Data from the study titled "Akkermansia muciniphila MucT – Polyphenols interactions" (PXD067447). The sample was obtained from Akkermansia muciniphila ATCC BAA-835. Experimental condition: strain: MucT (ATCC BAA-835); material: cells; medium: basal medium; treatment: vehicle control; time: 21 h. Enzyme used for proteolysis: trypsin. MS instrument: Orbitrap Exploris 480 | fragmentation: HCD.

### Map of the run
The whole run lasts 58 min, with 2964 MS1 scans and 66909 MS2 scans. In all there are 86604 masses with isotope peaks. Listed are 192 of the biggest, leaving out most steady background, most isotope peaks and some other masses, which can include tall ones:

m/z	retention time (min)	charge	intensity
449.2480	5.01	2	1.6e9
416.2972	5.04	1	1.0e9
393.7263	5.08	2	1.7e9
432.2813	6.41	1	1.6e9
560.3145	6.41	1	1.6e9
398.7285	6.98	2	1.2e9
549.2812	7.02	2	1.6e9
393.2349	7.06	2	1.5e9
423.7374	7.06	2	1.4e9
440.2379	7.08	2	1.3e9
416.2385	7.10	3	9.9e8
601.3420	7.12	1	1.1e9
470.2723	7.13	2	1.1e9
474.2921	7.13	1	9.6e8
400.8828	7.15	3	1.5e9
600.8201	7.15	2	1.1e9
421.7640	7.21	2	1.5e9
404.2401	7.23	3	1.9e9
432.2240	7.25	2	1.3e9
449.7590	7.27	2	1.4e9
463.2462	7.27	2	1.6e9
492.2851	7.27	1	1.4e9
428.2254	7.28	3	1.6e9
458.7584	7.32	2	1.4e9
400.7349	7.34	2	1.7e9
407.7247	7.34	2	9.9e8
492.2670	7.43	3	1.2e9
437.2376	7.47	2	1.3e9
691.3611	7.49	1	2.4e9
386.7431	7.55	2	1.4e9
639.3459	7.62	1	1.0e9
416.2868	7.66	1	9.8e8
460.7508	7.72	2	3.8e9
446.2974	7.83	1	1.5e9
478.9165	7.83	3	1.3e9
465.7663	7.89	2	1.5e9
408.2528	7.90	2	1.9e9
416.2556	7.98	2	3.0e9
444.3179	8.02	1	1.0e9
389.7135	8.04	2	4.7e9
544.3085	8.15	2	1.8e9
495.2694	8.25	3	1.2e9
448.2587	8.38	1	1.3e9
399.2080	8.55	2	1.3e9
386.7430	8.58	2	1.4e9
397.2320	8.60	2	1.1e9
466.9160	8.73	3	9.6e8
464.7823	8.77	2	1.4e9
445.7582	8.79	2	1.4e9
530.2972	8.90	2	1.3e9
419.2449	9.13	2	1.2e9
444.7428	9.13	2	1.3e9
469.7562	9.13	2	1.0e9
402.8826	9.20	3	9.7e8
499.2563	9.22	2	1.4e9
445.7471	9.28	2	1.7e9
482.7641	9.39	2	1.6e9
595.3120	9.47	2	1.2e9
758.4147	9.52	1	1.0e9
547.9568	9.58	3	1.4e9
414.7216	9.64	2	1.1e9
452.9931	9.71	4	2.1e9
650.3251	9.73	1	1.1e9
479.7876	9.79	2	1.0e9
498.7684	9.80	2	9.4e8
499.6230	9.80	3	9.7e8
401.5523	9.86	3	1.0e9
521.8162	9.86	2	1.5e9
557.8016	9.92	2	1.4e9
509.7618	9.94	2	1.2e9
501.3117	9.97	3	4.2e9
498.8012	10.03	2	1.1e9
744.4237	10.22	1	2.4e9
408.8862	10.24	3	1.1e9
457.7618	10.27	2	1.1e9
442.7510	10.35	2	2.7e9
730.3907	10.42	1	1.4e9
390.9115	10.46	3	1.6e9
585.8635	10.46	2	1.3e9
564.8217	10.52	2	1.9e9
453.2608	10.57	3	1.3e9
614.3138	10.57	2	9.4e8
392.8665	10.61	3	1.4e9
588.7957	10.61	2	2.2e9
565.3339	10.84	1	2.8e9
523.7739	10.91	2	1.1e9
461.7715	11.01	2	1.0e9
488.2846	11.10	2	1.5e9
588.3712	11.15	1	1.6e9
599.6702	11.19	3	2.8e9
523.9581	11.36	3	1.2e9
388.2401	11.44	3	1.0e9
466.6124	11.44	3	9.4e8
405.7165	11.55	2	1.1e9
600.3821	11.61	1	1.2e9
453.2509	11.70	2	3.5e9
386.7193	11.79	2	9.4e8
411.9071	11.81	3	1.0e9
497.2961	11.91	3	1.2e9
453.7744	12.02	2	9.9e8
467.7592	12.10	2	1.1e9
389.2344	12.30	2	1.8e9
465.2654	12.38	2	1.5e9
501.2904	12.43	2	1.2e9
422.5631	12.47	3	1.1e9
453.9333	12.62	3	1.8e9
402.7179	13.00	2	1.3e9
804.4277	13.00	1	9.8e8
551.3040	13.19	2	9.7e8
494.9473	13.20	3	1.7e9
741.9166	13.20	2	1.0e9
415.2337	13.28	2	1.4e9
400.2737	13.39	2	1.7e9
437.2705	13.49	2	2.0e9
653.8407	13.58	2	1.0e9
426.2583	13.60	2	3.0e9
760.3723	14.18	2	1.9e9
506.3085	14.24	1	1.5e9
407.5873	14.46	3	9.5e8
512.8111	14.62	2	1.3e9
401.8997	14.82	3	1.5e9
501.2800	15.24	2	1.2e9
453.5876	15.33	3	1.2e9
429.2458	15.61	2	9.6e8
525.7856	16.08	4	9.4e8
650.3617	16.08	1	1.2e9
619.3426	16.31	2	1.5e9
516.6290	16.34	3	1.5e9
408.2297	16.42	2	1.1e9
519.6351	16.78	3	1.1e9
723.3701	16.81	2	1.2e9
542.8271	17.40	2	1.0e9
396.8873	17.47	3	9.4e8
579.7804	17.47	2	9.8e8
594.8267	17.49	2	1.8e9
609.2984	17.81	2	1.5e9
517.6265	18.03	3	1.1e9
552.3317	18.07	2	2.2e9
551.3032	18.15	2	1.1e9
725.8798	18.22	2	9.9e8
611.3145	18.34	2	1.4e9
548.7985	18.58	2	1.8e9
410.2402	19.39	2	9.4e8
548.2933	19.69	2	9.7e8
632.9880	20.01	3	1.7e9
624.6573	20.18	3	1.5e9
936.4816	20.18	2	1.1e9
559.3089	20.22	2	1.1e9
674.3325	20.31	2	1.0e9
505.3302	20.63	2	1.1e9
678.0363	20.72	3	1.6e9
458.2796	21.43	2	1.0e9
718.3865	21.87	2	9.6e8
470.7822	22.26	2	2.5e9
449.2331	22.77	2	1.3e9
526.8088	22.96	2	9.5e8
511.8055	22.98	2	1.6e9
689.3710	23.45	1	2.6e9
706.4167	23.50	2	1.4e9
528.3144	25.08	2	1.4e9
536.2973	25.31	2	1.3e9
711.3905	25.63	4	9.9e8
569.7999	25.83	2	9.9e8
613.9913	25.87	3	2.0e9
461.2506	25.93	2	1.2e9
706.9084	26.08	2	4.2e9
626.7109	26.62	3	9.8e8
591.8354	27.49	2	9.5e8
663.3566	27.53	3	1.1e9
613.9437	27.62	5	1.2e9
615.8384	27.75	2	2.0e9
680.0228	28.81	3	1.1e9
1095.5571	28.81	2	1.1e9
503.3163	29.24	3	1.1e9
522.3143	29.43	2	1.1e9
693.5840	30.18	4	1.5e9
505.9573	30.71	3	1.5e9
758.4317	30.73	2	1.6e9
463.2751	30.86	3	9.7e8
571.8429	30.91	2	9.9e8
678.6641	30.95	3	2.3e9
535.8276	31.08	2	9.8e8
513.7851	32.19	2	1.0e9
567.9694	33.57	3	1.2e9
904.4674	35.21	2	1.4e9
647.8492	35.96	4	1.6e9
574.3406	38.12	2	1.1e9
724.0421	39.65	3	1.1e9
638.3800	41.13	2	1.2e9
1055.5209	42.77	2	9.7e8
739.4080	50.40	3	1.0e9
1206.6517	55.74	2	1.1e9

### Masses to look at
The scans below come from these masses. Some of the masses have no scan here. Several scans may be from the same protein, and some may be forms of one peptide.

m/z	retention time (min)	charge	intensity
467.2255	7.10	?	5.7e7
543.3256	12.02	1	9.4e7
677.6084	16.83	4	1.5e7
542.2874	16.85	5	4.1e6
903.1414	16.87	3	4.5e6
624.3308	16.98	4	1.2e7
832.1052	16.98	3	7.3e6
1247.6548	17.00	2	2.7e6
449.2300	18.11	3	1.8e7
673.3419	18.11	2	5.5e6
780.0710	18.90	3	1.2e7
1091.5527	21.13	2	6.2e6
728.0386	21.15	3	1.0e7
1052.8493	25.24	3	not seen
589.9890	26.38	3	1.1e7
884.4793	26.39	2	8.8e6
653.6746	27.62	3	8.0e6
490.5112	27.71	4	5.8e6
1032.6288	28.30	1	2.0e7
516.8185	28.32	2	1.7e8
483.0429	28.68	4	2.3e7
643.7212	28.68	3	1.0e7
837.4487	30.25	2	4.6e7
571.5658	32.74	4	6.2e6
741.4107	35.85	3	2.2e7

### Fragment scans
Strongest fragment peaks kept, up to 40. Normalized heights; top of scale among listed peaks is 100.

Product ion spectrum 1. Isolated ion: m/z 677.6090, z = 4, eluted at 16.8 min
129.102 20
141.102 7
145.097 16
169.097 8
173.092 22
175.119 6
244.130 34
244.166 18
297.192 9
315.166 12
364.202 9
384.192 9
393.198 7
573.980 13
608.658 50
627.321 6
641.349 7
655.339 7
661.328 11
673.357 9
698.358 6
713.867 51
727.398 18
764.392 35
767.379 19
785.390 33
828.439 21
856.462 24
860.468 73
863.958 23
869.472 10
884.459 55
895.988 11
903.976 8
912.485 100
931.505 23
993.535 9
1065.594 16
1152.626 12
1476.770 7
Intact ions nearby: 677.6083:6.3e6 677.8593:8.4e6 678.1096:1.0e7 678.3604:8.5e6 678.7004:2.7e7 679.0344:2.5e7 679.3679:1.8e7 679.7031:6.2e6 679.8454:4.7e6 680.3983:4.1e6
Best match: AAARQEASVPAKTPEELQQEELRR (strong)
From: Protein-export membrane protein SecG (Amuc_0746, B2UQ47)
Annotation: 141.102 internal PA-28, 169.097 internal PA, 175.119 y1, 297.192 internal PAK, 384.192 b8-18^2+, 393.198 b8^2+, 608.658 y15^3+, 627.321 b6, 641.349 b13^2+, 673.357 parent-17^4+, 698.358 b7, 713.867 y11^2+, 764.392 y12^2+, 767.379 b8-18, 785.390 b8, 828.439 y13^2+, 856.462 a9, 863.958 y14^2+, 884.459 b9, 903.976 y15-17^2+, 912.485 y15^2+

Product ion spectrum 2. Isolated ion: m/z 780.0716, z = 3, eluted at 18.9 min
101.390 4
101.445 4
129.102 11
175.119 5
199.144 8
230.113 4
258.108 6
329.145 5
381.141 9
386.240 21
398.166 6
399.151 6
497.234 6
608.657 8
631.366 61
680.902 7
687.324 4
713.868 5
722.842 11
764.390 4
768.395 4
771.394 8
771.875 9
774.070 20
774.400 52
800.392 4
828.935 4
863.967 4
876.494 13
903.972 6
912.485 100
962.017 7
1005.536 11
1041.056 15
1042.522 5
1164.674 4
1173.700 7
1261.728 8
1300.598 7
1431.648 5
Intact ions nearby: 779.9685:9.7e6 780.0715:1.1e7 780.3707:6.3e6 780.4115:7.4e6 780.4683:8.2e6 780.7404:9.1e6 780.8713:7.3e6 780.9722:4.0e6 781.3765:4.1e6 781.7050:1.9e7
Compared with scan 1, this peptide measures about 369.21 Da lighter. The peaks in common include that scan's y1, y11^2+, y12^2+ and y14^2+. Shifted by that mass: scan 1's b6 to 258.108 (b2 here), b7 to 329.145 (b3 here).
Best match: QEASVPAKTPEELQQEELRR (strong)
From: Protein-export membrane protein SecG (Amuc_0746, B2UQ47)
Annotation: 175.119 y1, 230.113 a2, 258.108 b2, 329.145 b3, 398.166 b4-18, 399.151 b4-17, 497.234 b5-18, 713.868 y11^2+, 764.390 y12^2+, 774.070 parent-18^3+, 774.400 parent-17^3+, 863.967 y14^2+, 903.972 y15-17^2+, 912.485 b9, 962.017 y16^2+, 1005.536 y17^2+, 1041.056 y18^2+
Likely also present: VVVPPKGAAPSAVPAAK [z=2] - 199.144 b2, 386.240 y4, 1164.674 y13, 1173.700 b13, 1261.728 y14

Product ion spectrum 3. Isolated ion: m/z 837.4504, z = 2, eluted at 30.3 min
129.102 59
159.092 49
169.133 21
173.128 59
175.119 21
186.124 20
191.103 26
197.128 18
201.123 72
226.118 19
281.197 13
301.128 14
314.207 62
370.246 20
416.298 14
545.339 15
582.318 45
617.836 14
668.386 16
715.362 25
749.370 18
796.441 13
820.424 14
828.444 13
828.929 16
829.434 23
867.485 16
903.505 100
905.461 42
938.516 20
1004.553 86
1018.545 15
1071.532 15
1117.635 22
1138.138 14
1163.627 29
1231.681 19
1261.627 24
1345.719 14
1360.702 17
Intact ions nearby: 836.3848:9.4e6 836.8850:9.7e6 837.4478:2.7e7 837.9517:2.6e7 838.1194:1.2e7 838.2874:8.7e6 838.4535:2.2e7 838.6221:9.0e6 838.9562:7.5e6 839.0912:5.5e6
Best match: AAWNNITPQFDKLR (strong)
From: Protein translocase subunit SecA (secA, B2UPV6)
Annotation: 159.092 imm(W), 175.119 y1, 416.298 y3, 828.444 parent-18^2+, 828.929 parent-17^2+, 829.434 parent-17^2+ iso1, 903.505 y7, 1004.553 y8, 1117.635 y9, 1231.681 y10, 1345.719 y11

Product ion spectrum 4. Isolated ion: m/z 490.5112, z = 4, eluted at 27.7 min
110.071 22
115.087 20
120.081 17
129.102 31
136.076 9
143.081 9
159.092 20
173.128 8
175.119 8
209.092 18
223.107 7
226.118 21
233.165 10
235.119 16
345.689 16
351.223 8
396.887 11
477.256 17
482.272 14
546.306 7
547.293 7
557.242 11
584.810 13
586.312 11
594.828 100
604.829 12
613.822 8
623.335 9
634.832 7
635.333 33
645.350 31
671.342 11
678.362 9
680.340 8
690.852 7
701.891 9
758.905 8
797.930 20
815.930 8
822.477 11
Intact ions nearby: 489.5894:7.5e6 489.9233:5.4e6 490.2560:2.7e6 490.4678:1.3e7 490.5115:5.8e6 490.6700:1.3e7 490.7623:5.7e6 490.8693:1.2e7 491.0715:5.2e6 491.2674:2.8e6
Best match: AAWNNITPQFDKLRER (very strong)
From: Protein translocase subunit SecA (secA, B2UPV6)
Annotation: 115.087 a2, 120.081 imm(F), 143.081 b2, 159.092 imm(W), 175.119 y1, 226.118 internal PQ, 351.223 y5^2+, 396.887 y9^3+, 482.272 y7^2+, 546.306 y8^2+, 557.242 b5, 586.312 y9-17^2+, 594.828 y9^2+, 645.350 y10^2+, 701.891 y11^2+, 758.905 y12^2+, 815.930 y13^2+

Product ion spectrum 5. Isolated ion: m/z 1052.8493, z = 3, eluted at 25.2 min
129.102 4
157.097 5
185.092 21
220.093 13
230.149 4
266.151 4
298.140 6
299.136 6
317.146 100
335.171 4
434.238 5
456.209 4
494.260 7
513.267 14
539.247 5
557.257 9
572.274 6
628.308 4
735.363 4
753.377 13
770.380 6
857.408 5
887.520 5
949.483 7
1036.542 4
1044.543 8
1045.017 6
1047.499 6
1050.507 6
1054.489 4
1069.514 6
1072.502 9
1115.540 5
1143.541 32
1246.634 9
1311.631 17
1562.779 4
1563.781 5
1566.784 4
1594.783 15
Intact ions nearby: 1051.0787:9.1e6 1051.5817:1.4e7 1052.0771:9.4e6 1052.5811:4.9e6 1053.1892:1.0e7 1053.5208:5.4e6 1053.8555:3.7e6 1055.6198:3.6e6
Best match: RAAEAEAASSQAPAPSVPEAPVPASAETPVPSN (strong)
From: Protein-export membrane protein SecG (Amuc_0746, B2UQ47)
Annotation: 157.097 internal PS-28, 185.092 internal PS, 220.093 y2, 266.151 internal PAP, 298.140 internal PEA, 299.136 y3-18, 317.146 y3, 456.209 internal PASAE, 494.260 internal PEAPV, 513.267 y5, 557.257 internal PASAET, 572.274 b12^2+, 628.308 b6, 770.380 b8, 857.408 b9, 1054.489 b11-18, 1069.514 y11, 1072.502 b11, 1115.540 a12, 1143.541 b12, 1311.631 b14, 1562.779 y16, 1563.781 y16 iso1, 1566.784 a17, 1594.783 b17

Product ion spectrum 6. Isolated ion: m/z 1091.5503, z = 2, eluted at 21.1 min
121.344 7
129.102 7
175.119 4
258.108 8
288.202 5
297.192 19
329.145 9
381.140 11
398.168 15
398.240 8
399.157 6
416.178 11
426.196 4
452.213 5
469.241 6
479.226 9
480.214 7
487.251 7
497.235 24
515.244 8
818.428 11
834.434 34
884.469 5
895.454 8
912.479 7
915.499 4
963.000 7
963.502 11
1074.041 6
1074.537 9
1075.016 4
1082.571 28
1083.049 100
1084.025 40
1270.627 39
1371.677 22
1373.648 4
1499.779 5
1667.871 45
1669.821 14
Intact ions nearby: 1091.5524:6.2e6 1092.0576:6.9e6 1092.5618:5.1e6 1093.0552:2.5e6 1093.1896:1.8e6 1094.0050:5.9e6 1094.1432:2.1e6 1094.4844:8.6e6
Relative to scan 2, this peptide measures about 156.11 Da lighter. Recurring here: scan 2's b2, b3, b9 and y1. Shifted by that mass, divided by the ion's charge: that scan's y18^2+ to 963.000 (y17^2+ here).
Best match: QEASVPAKTPEELQQEELR (very strong)
From: Protein-export membrane protein SecG (Amuc_0746, B2UQ47)
Annotation: 175.119 y1, 258.108 b2, 288.202 y2, 297.192 internal PAK, 329.145 b3, 398.168 b4-18, 398.240 internal PAKT, 416.178 b4, 487.251 a5, 497.235 b5-18, 515.244 b5, 834.434 y14^2+, 895.454 b9-17, 912.479 b9, 915.499 y7, 963.000 y17^2+, 963.502 y17^2+ iso1, 1083.049 parent-17^2+, 1270.627 y10, 1371.677 y11, 1499.779 y12, 1667.871 y14

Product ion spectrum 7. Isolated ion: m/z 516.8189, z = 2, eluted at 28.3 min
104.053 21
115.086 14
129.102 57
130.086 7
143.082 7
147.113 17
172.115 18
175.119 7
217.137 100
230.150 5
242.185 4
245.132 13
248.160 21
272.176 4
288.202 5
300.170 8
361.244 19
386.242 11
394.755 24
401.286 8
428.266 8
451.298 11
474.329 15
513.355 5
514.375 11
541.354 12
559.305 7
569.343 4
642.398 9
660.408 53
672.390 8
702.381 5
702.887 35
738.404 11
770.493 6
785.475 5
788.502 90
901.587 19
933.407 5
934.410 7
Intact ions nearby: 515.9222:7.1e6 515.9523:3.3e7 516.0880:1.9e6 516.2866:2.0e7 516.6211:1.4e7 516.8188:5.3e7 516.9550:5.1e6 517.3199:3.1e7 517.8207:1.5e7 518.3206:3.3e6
Best match: MIKWILTK (very strong)
From: Protein translocase subunit SecA (secA, B2UPV6)
Annotation: 104.053 imm(M), 129.102 y1-18, 130.086 y1-17, 147.113 y1, 217.137 a2, 230.150 y2-18, 242.185 internal IK, 245.132 b2, 248.160 y2, 272.176 internal WI-28, 300.170 internal WI, 361.244 y3, 386.242 y6-17^2+, 394.755 y6^2+, 428.266 internal IKW, 451.298 y7^2+, 474.329 y4, 559.305 b4, 642.398 y5-18, 660.408 y5, 672.390 b5, 770.493 y6-18, 785.475 b6, 788.502 y6, 901.587 y7

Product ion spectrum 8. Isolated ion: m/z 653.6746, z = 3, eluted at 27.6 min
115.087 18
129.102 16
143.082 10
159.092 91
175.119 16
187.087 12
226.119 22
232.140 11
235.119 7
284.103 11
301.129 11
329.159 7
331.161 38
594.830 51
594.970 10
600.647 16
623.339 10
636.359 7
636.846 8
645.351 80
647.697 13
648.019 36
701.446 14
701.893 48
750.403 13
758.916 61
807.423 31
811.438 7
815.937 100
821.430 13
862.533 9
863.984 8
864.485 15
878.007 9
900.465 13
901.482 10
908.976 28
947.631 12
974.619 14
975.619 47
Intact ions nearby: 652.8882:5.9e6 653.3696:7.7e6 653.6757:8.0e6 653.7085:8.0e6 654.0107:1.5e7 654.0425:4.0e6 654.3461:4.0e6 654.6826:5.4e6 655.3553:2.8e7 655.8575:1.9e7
The same neutral mass as scan 4, at another charge and at about the same time. The peaks in common include scan 4's b2, y1, y9^2+, y10^2+, y11^2+, y12^2+ and y13^2+.
Best match: AAWNNITPQFDKLRER (strong)
From: Protein translocase subunit SecA (secA, B2UPV6)
Annotation: 115.087 a2, 143.082 b2, 159.092 imm(W), 175.119 y1, 226.119 internal PQ, 301.129 internal WN, 329.159 b3, 594.830 y9^2+, 645.351 y10^2+, 701.446 y5, 701.893 y11^2+, 750.403 y12-17^2+, 758.916 y12^2+, 807.423 y13-17^2+, 815.937 y13^2+, 900.465 y14-17^2+, 908.976 y14^2+

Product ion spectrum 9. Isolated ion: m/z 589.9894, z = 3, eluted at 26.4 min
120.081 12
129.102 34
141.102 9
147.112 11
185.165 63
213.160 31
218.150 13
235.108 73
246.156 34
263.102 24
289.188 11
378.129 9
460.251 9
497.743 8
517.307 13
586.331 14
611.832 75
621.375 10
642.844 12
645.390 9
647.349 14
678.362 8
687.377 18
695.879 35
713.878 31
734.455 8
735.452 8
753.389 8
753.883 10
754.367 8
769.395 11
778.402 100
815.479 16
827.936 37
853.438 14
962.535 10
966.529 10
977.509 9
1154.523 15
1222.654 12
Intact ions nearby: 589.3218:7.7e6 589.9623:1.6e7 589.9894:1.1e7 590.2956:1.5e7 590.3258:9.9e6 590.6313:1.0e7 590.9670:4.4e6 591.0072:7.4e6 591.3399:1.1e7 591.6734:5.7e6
Best match: IVEAAPREELEEIAAK (very strong)
From: Protein translocase subunit SecA (secA, B2UPV6)
Annotation: 129.102 y1-18, 147.112 y1, 185.165 a2, 213.160 b2, 218.150 y2, 289.188 y3, 642.844 y11^2+, 678.362 y12^2+, 713.878 y13^2+, 769.395 y14-18^2+, 778.402 y14^2+, 827.936 y15^2+, 977.509 b9-18
Likely also present: DFDPAPYFKTPKDAR [z=3] - 246.156 y2, 263.102 b2, 378.129 b3, 586.331 y5, 687.377 y6, 962.535 y8, 1222.654 y10

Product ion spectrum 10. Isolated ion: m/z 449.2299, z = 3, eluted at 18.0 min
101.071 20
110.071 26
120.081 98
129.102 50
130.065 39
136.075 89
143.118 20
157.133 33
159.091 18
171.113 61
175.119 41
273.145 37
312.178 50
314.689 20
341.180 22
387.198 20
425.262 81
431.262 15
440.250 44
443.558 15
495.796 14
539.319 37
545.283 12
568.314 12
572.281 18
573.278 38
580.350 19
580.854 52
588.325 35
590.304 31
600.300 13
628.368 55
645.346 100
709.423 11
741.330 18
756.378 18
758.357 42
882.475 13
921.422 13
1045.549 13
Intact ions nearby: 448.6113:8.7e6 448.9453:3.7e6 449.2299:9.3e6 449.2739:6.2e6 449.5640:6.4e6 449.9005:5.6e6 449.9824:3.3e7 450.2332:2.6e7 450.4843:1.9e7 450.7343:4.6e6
Best match: TREWQGYLHR (very strong)
From: Protein translocase subunit SecA (secA, B2UPV6)
Annotation: 101.071 imm(Q), 110.071 imm(H), 136.075 imm(Y), 159.091 imm(W), 175.119 y1, 312.178 y2, 387.198 b3, 425.262 y3, 443.558 parent-17^3+, 545.283 a4, 573.278 b4, 588.325 y4, 645.346 y5, 741.330 b6-17, 756.378 y6-17, 758.357 b6, 921.422 b7

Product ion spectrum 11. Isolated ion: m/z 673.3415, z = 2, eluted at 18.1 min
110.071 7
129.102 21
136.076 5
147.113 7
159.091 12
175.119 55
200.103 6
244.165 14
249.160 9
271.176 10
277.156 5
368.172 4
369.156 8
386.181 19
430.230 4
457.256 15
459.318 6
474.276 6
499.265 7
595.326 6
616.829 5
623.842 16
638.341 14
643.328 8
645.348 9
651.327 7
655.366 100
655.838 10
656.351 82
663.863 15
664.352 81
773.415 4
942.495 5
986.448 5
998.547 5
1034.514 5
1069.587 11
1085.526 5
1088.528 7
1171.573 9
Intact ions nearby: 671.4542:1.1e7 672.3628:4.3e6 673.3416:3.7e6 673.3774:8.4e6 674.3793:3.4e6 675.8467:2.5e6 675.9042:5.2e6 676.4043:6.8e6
Best match: TREWQGYLHR (very strong)
From: Protein translocase subunit SecA (secA, B2UPV6)
Annotation: 110.071 imm(H), 136.076 imm(Y), 159.091 imm(W), 175.119 y1, 645.348 y5, 773.415 y6, 1034.514 b8, 1088.528 y8, 1171.573 b9

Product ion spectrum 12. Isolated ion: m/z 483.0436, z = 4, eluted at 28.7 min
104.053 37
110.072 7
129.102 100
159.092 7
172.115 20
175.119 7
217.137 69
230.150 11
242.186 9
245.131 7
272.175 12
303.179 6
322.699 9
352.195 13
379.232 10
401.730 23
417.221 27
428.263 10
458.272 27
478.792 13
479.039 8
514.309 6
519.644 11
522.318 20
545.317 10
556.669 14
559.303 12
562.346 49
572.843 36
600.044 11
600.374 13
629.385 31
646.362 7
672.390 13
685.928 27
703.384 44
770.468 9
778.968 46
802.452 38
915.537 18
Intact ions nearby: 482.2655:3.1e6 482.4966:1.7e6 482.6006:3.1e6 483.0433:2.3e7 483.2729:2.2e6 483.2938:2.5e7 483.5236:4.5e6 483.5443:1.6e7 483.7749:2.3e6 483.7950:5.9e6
Against scan 7, this peptide measures about 896.52 Da heavier. The peaks in common include that scan's b2, b4 and b5.
Best match: MIKWILTKIVGTKNQR (very strong)
From: Protein translocase subunit SecA (secA, B2UPV6)
Annotation: 104.053 imm(M), 159.092 imm(W), 175.119 y1, 217.137 a2, 230.150 internal TK, 242.186 internal IK, 245.131 b2, 303.179 y2, 352.195 y6^2+, 401.730 y7^2+, 417.221 y3, 428.263 internal IKW, 458.272 y8^2+, 519.644 y13^3+, 522.318 y9^2+, 545.317 y4, 559.303 b4, 562.346 y14^3+, 572.843 y10^2+, 600.044 y15^3+, 600.374 y15^3+ iso1, 629.385 y11^2+, 646.362 y5, 672.390 b5, 685.928 y12^2+, 703.384 y6, 778.968 y13^2+, 802.452 y7, 915.537 y8

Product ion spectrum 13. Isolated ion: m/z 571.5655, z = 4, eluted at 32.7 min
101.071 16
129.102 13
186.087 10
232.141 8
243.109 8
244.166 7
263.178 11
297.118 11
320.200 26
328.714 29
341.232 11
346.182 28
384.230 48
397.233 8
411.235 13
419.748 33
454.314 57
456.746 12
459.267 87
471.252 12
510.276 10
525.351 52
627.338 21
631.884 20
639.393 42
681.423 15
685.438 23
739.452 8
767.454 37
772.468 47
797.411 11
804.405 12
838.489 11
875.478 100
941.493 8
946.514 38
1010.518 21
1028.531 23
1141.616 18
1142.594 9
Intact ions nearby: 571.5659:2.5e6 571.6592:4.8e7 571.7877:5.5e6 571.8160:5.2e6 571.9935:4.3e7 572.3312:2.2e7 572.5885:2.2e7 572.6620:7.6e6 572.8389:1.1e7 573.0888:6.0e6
Best match: ERYLNQILPEAFAAVKHGAR (weak)
From: Protein translocase subunit SecA (secA, B2UPV6), if the peptide is right
Annotation: 101.071 imm(Q), 627.338 y12^2+, 804.405 b6
Likely also present: RALLANQACSLILNGR [z=3] - 232.141 y2, 341.232 b3, 346.182 y3, 454.314 b4, 459.267 y4, 525.351 b5, 639.393 b6, 685.438 y6, 767.454 b7, 772.468 y7, 838.489 b8, 875.478 y8, 941.493 b9, 946.514 y9, 1028.531 b10, 1141.616 b11

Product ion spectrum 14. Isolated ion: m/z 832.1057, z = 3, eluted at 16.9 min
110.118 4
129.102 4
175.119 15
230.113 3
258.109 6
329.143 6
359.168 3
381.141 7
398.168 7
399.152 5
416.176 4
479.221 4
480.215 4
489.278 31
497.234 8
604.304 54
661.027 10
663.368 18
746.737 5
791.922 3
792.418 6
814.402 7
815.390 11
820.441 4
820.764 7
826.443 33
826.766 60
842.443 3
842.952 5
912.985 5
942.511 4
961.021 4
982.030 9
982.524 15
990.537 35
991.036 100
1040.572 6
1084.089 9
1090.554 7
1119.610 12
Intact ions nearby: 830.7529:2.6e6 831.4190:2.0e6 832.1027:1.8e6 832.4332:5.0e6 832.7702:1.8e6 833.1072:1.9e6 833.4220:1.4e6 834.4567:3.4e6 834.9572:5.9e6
Relative to scan 2, this peptide measures about 156.10 Da heavier. Shared peaks include scan 2's b2, b3 and y1. Moved by the same mass, divided by the ion's charge: that scan's y11^2+ to 791.922 (y12^2+ here), y12^2+ to 842.443 (y13^2+ here).
Best match: QEASVPAKTPEELQQEELRRR (strong)
From: Protein-export membrane protein SecG (Amuc_0746, B2UQ47)
Annotation: 175.119 y1, 230.113 a2, 258.109 b2, 329.143 b3, 398.168 b4-18, 399.152 b4-17, 416.176 b4, 497.234 b5-18, 791.922 y12^2+, 792.418 y12^2+ iso1, 842.443 y13^2+, 842.952 y13^2+ iso1, 982.030 y16-17^2+, 982.524 y16-17^2+ iso1, 990.537 y16^2+

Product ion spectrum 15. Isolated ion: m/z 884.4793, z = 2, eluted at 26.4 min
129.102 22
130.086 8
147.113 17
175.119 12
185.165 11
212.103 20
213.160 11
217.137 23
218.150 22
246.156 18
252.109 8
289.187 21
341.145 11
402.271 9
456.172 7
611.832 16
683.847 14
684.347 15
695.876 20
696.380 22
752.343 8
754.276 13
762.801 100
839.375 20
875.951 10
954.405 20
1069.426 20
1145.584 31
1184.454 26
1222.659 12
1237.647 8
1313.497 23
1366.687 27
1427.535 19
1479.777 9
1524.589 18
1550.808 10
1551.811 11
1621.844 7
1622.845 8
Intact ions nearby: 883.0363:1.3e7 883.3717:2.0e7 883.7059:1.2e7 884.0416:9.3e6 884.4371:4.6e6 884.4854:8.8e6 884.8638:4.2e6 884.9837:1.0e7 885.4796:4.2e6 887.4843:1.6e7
Same neutral mass as scan 9, in a different charge state and at about the same time. Recurring here: that scan's b2, y1, y2 and y3.
Best match: IVEAAPREELEEIAAK (strong)
From: Protein translocase subunit SecA (secA, B2UPV6)
Annotation: 129.102 y1-18, 130.086 y1-17, 147.113 y1, 185.165 a2, 213.160 b2, 218.150 y2, 289.187 y3, 402.271 y4, 683.847 b12^2+, 684.347 b12^2+ iso1, 1237.647 b11, 1366.687 b12, 1479.777 b13, 1550.808 b14, 1551.811 b14 iso1, 1621.844 b15, 1622.845 b15 iso1
Likely also present: MLPNEDDDSCMTLER [z=2] - 175.119 y1, 752.343 y6, 839.375 y7, 954.405 y8, 1069.426 y9, 1184.454 y10, 1313.497 y11, 1427.535 y12, 1524.589 y13

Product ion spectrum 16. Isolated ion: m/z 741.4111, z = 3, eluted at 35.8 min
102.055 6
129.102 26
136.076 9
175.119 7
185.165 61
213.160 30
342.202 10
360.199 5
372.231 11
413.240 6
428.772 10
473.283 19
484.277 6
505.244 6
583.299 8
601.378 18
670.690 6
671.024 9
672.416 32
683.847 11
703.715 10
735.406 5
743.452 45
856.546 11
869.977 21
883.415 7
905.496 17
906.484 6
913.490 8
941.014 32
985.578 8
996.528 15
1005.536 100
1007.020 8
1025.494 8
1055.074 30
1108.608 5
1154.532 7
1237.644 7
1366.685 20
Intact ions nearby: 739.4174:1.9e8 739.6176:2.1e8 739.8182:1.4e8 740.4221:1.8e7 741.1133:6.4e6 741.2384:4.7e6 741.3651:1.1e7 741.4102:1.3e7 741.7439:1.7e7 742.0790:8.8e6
Relative to scan 9, the neutral mass is about 454.27 Da heavier. The peaks in common include scan 9's b2. Moved by the same mass, divided by the ion's charge: that scan's y1 to 601.378 (y5 here), y2 to 672.416 (y6 here), y3 to 743.452 (y7 here), y11^2+ to 869.977 (y15^2+ here), y12^2+ to 905.496 (y16^2+ here).
Best match: IVEAAPREELEEIAAKLNAR (very strong)
From: Protein translocase subunit SecA (secA, B2UPV6)
Annotation: 102.055 imm(E), 175.119 y1, 185.165 a2, 213.160 b2, 342.202 b3, 360.199 y3, 372.231 y7^2+, 413.240 b4, 428.772 y8^2+, 473.283 y4, 484.277 b5, 601.378 y5, 670.690 y18^3+, 671.024 y18^3+ iso1, 672.416 y6, 683.847 b12^2+, 703.715 y19^3+, 735.406 parent-18^3+, 743.452 y7, 869.977 y15^2+, 905.496 y16^2+, 941.014 y17^2+, 985.578 y9, 996.528 y18-18^2+, 1005.536 y18^2+, 1055.074 y19^2+, 1108.608 b10, 1237.644 b11, 1366.685 b12

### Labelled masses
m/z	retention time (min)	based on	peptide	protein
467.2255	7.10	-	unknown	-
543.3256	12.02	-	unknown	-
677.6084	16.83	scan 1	AAARQEASVPAKTPEELQQEELRR	Protein-export membrane protein SecG (B2UQ47)
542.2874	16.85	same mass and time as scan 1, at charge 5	AAARQEASVPAKTPEELQQEELRR	Protein-export membrane protein SecG (B2UQ47)
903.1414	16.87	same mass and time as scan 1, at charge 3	AAARQEASVPAKTPEELQQEELRR	Protein-export membrane protein SecG (B2UQ47)
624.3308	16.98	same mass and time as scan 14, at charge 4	QEASVPAKTPEELQQEELRRR	Protein-export membrane protein SecG (B2UQ47)
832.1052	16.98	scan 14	QEASVPAKTPEELQQEELRRR	Protein-export membrane protein SecG (B2UQ47)
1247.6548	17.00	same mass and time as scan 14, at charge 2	QEASVPAKTPEELQQEELRRR	Protein-export membrane protein SecG (B2UQ47)
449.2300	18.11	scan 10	TREWQGYLHR	secA
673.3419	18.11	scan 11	TREWQGYLHR	secA
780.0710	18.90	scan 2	QEASVPAKTPEELQQEELRR	Protein-export membrane protein SecG (B2UQ47)
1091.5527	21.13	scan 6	QEASVPAKTPEELQQEELR	Protein-export membrane protein SecG (B2UQ47)
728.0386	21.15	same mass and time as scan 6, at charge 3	QEASVPAKTPEELQQEELR	Protein-export membrane protein SecG (B2UQ47)
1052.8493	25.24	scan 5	RAAEAEAASSQAPAPSVPEAPVPASAETPVPSN	Protein-export membrane protein SecG (B2UQ47)
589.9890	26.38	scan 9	IVEAAPREELEEIAAK	secA
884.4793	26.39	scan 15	IVEAAPREELEEIAAK	secA
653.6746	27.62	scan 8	AAWNNITPQFDKLRER	secA
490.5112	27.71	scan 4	AAWNNITPQFDKLRER	secA
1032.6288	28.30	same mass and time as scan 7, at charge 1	MIKWILTK	secA
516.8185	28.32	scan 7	MIKWILTK	secA
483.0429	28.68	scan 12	MIKWILTKIVGTKNQR	secA
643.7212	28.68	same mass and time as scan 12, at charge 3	MIKWILTKIVGTKNQR	secA
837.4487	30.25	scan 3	AAWNNITPQFDKLR	secA
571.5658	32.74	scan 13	ERYLNQILPEAFAAVKHGAR (uncertain)	secA, if the peptide is right
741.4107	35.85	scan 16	IVEAAPREELEEIAAKLNAR	secA

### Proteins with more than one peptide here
- Scans 1, 2, 5, 6 and 14: 5 peptides of Protein-export membrane protein SecG (Amuc_0746, B2UQ47). These scans cover residues 103-159 of its 159 residues.
- Scans 3, 4, 7, 8, 9, 10, 11, 12, 15 and 16: 7 peptides of Protein translocase subunit SecA (secA, B2UPV6). These scans cover residues 1-16, 47-56, 67-86 and 112-127 of its 1117 residues. Scan 13 may belong here too.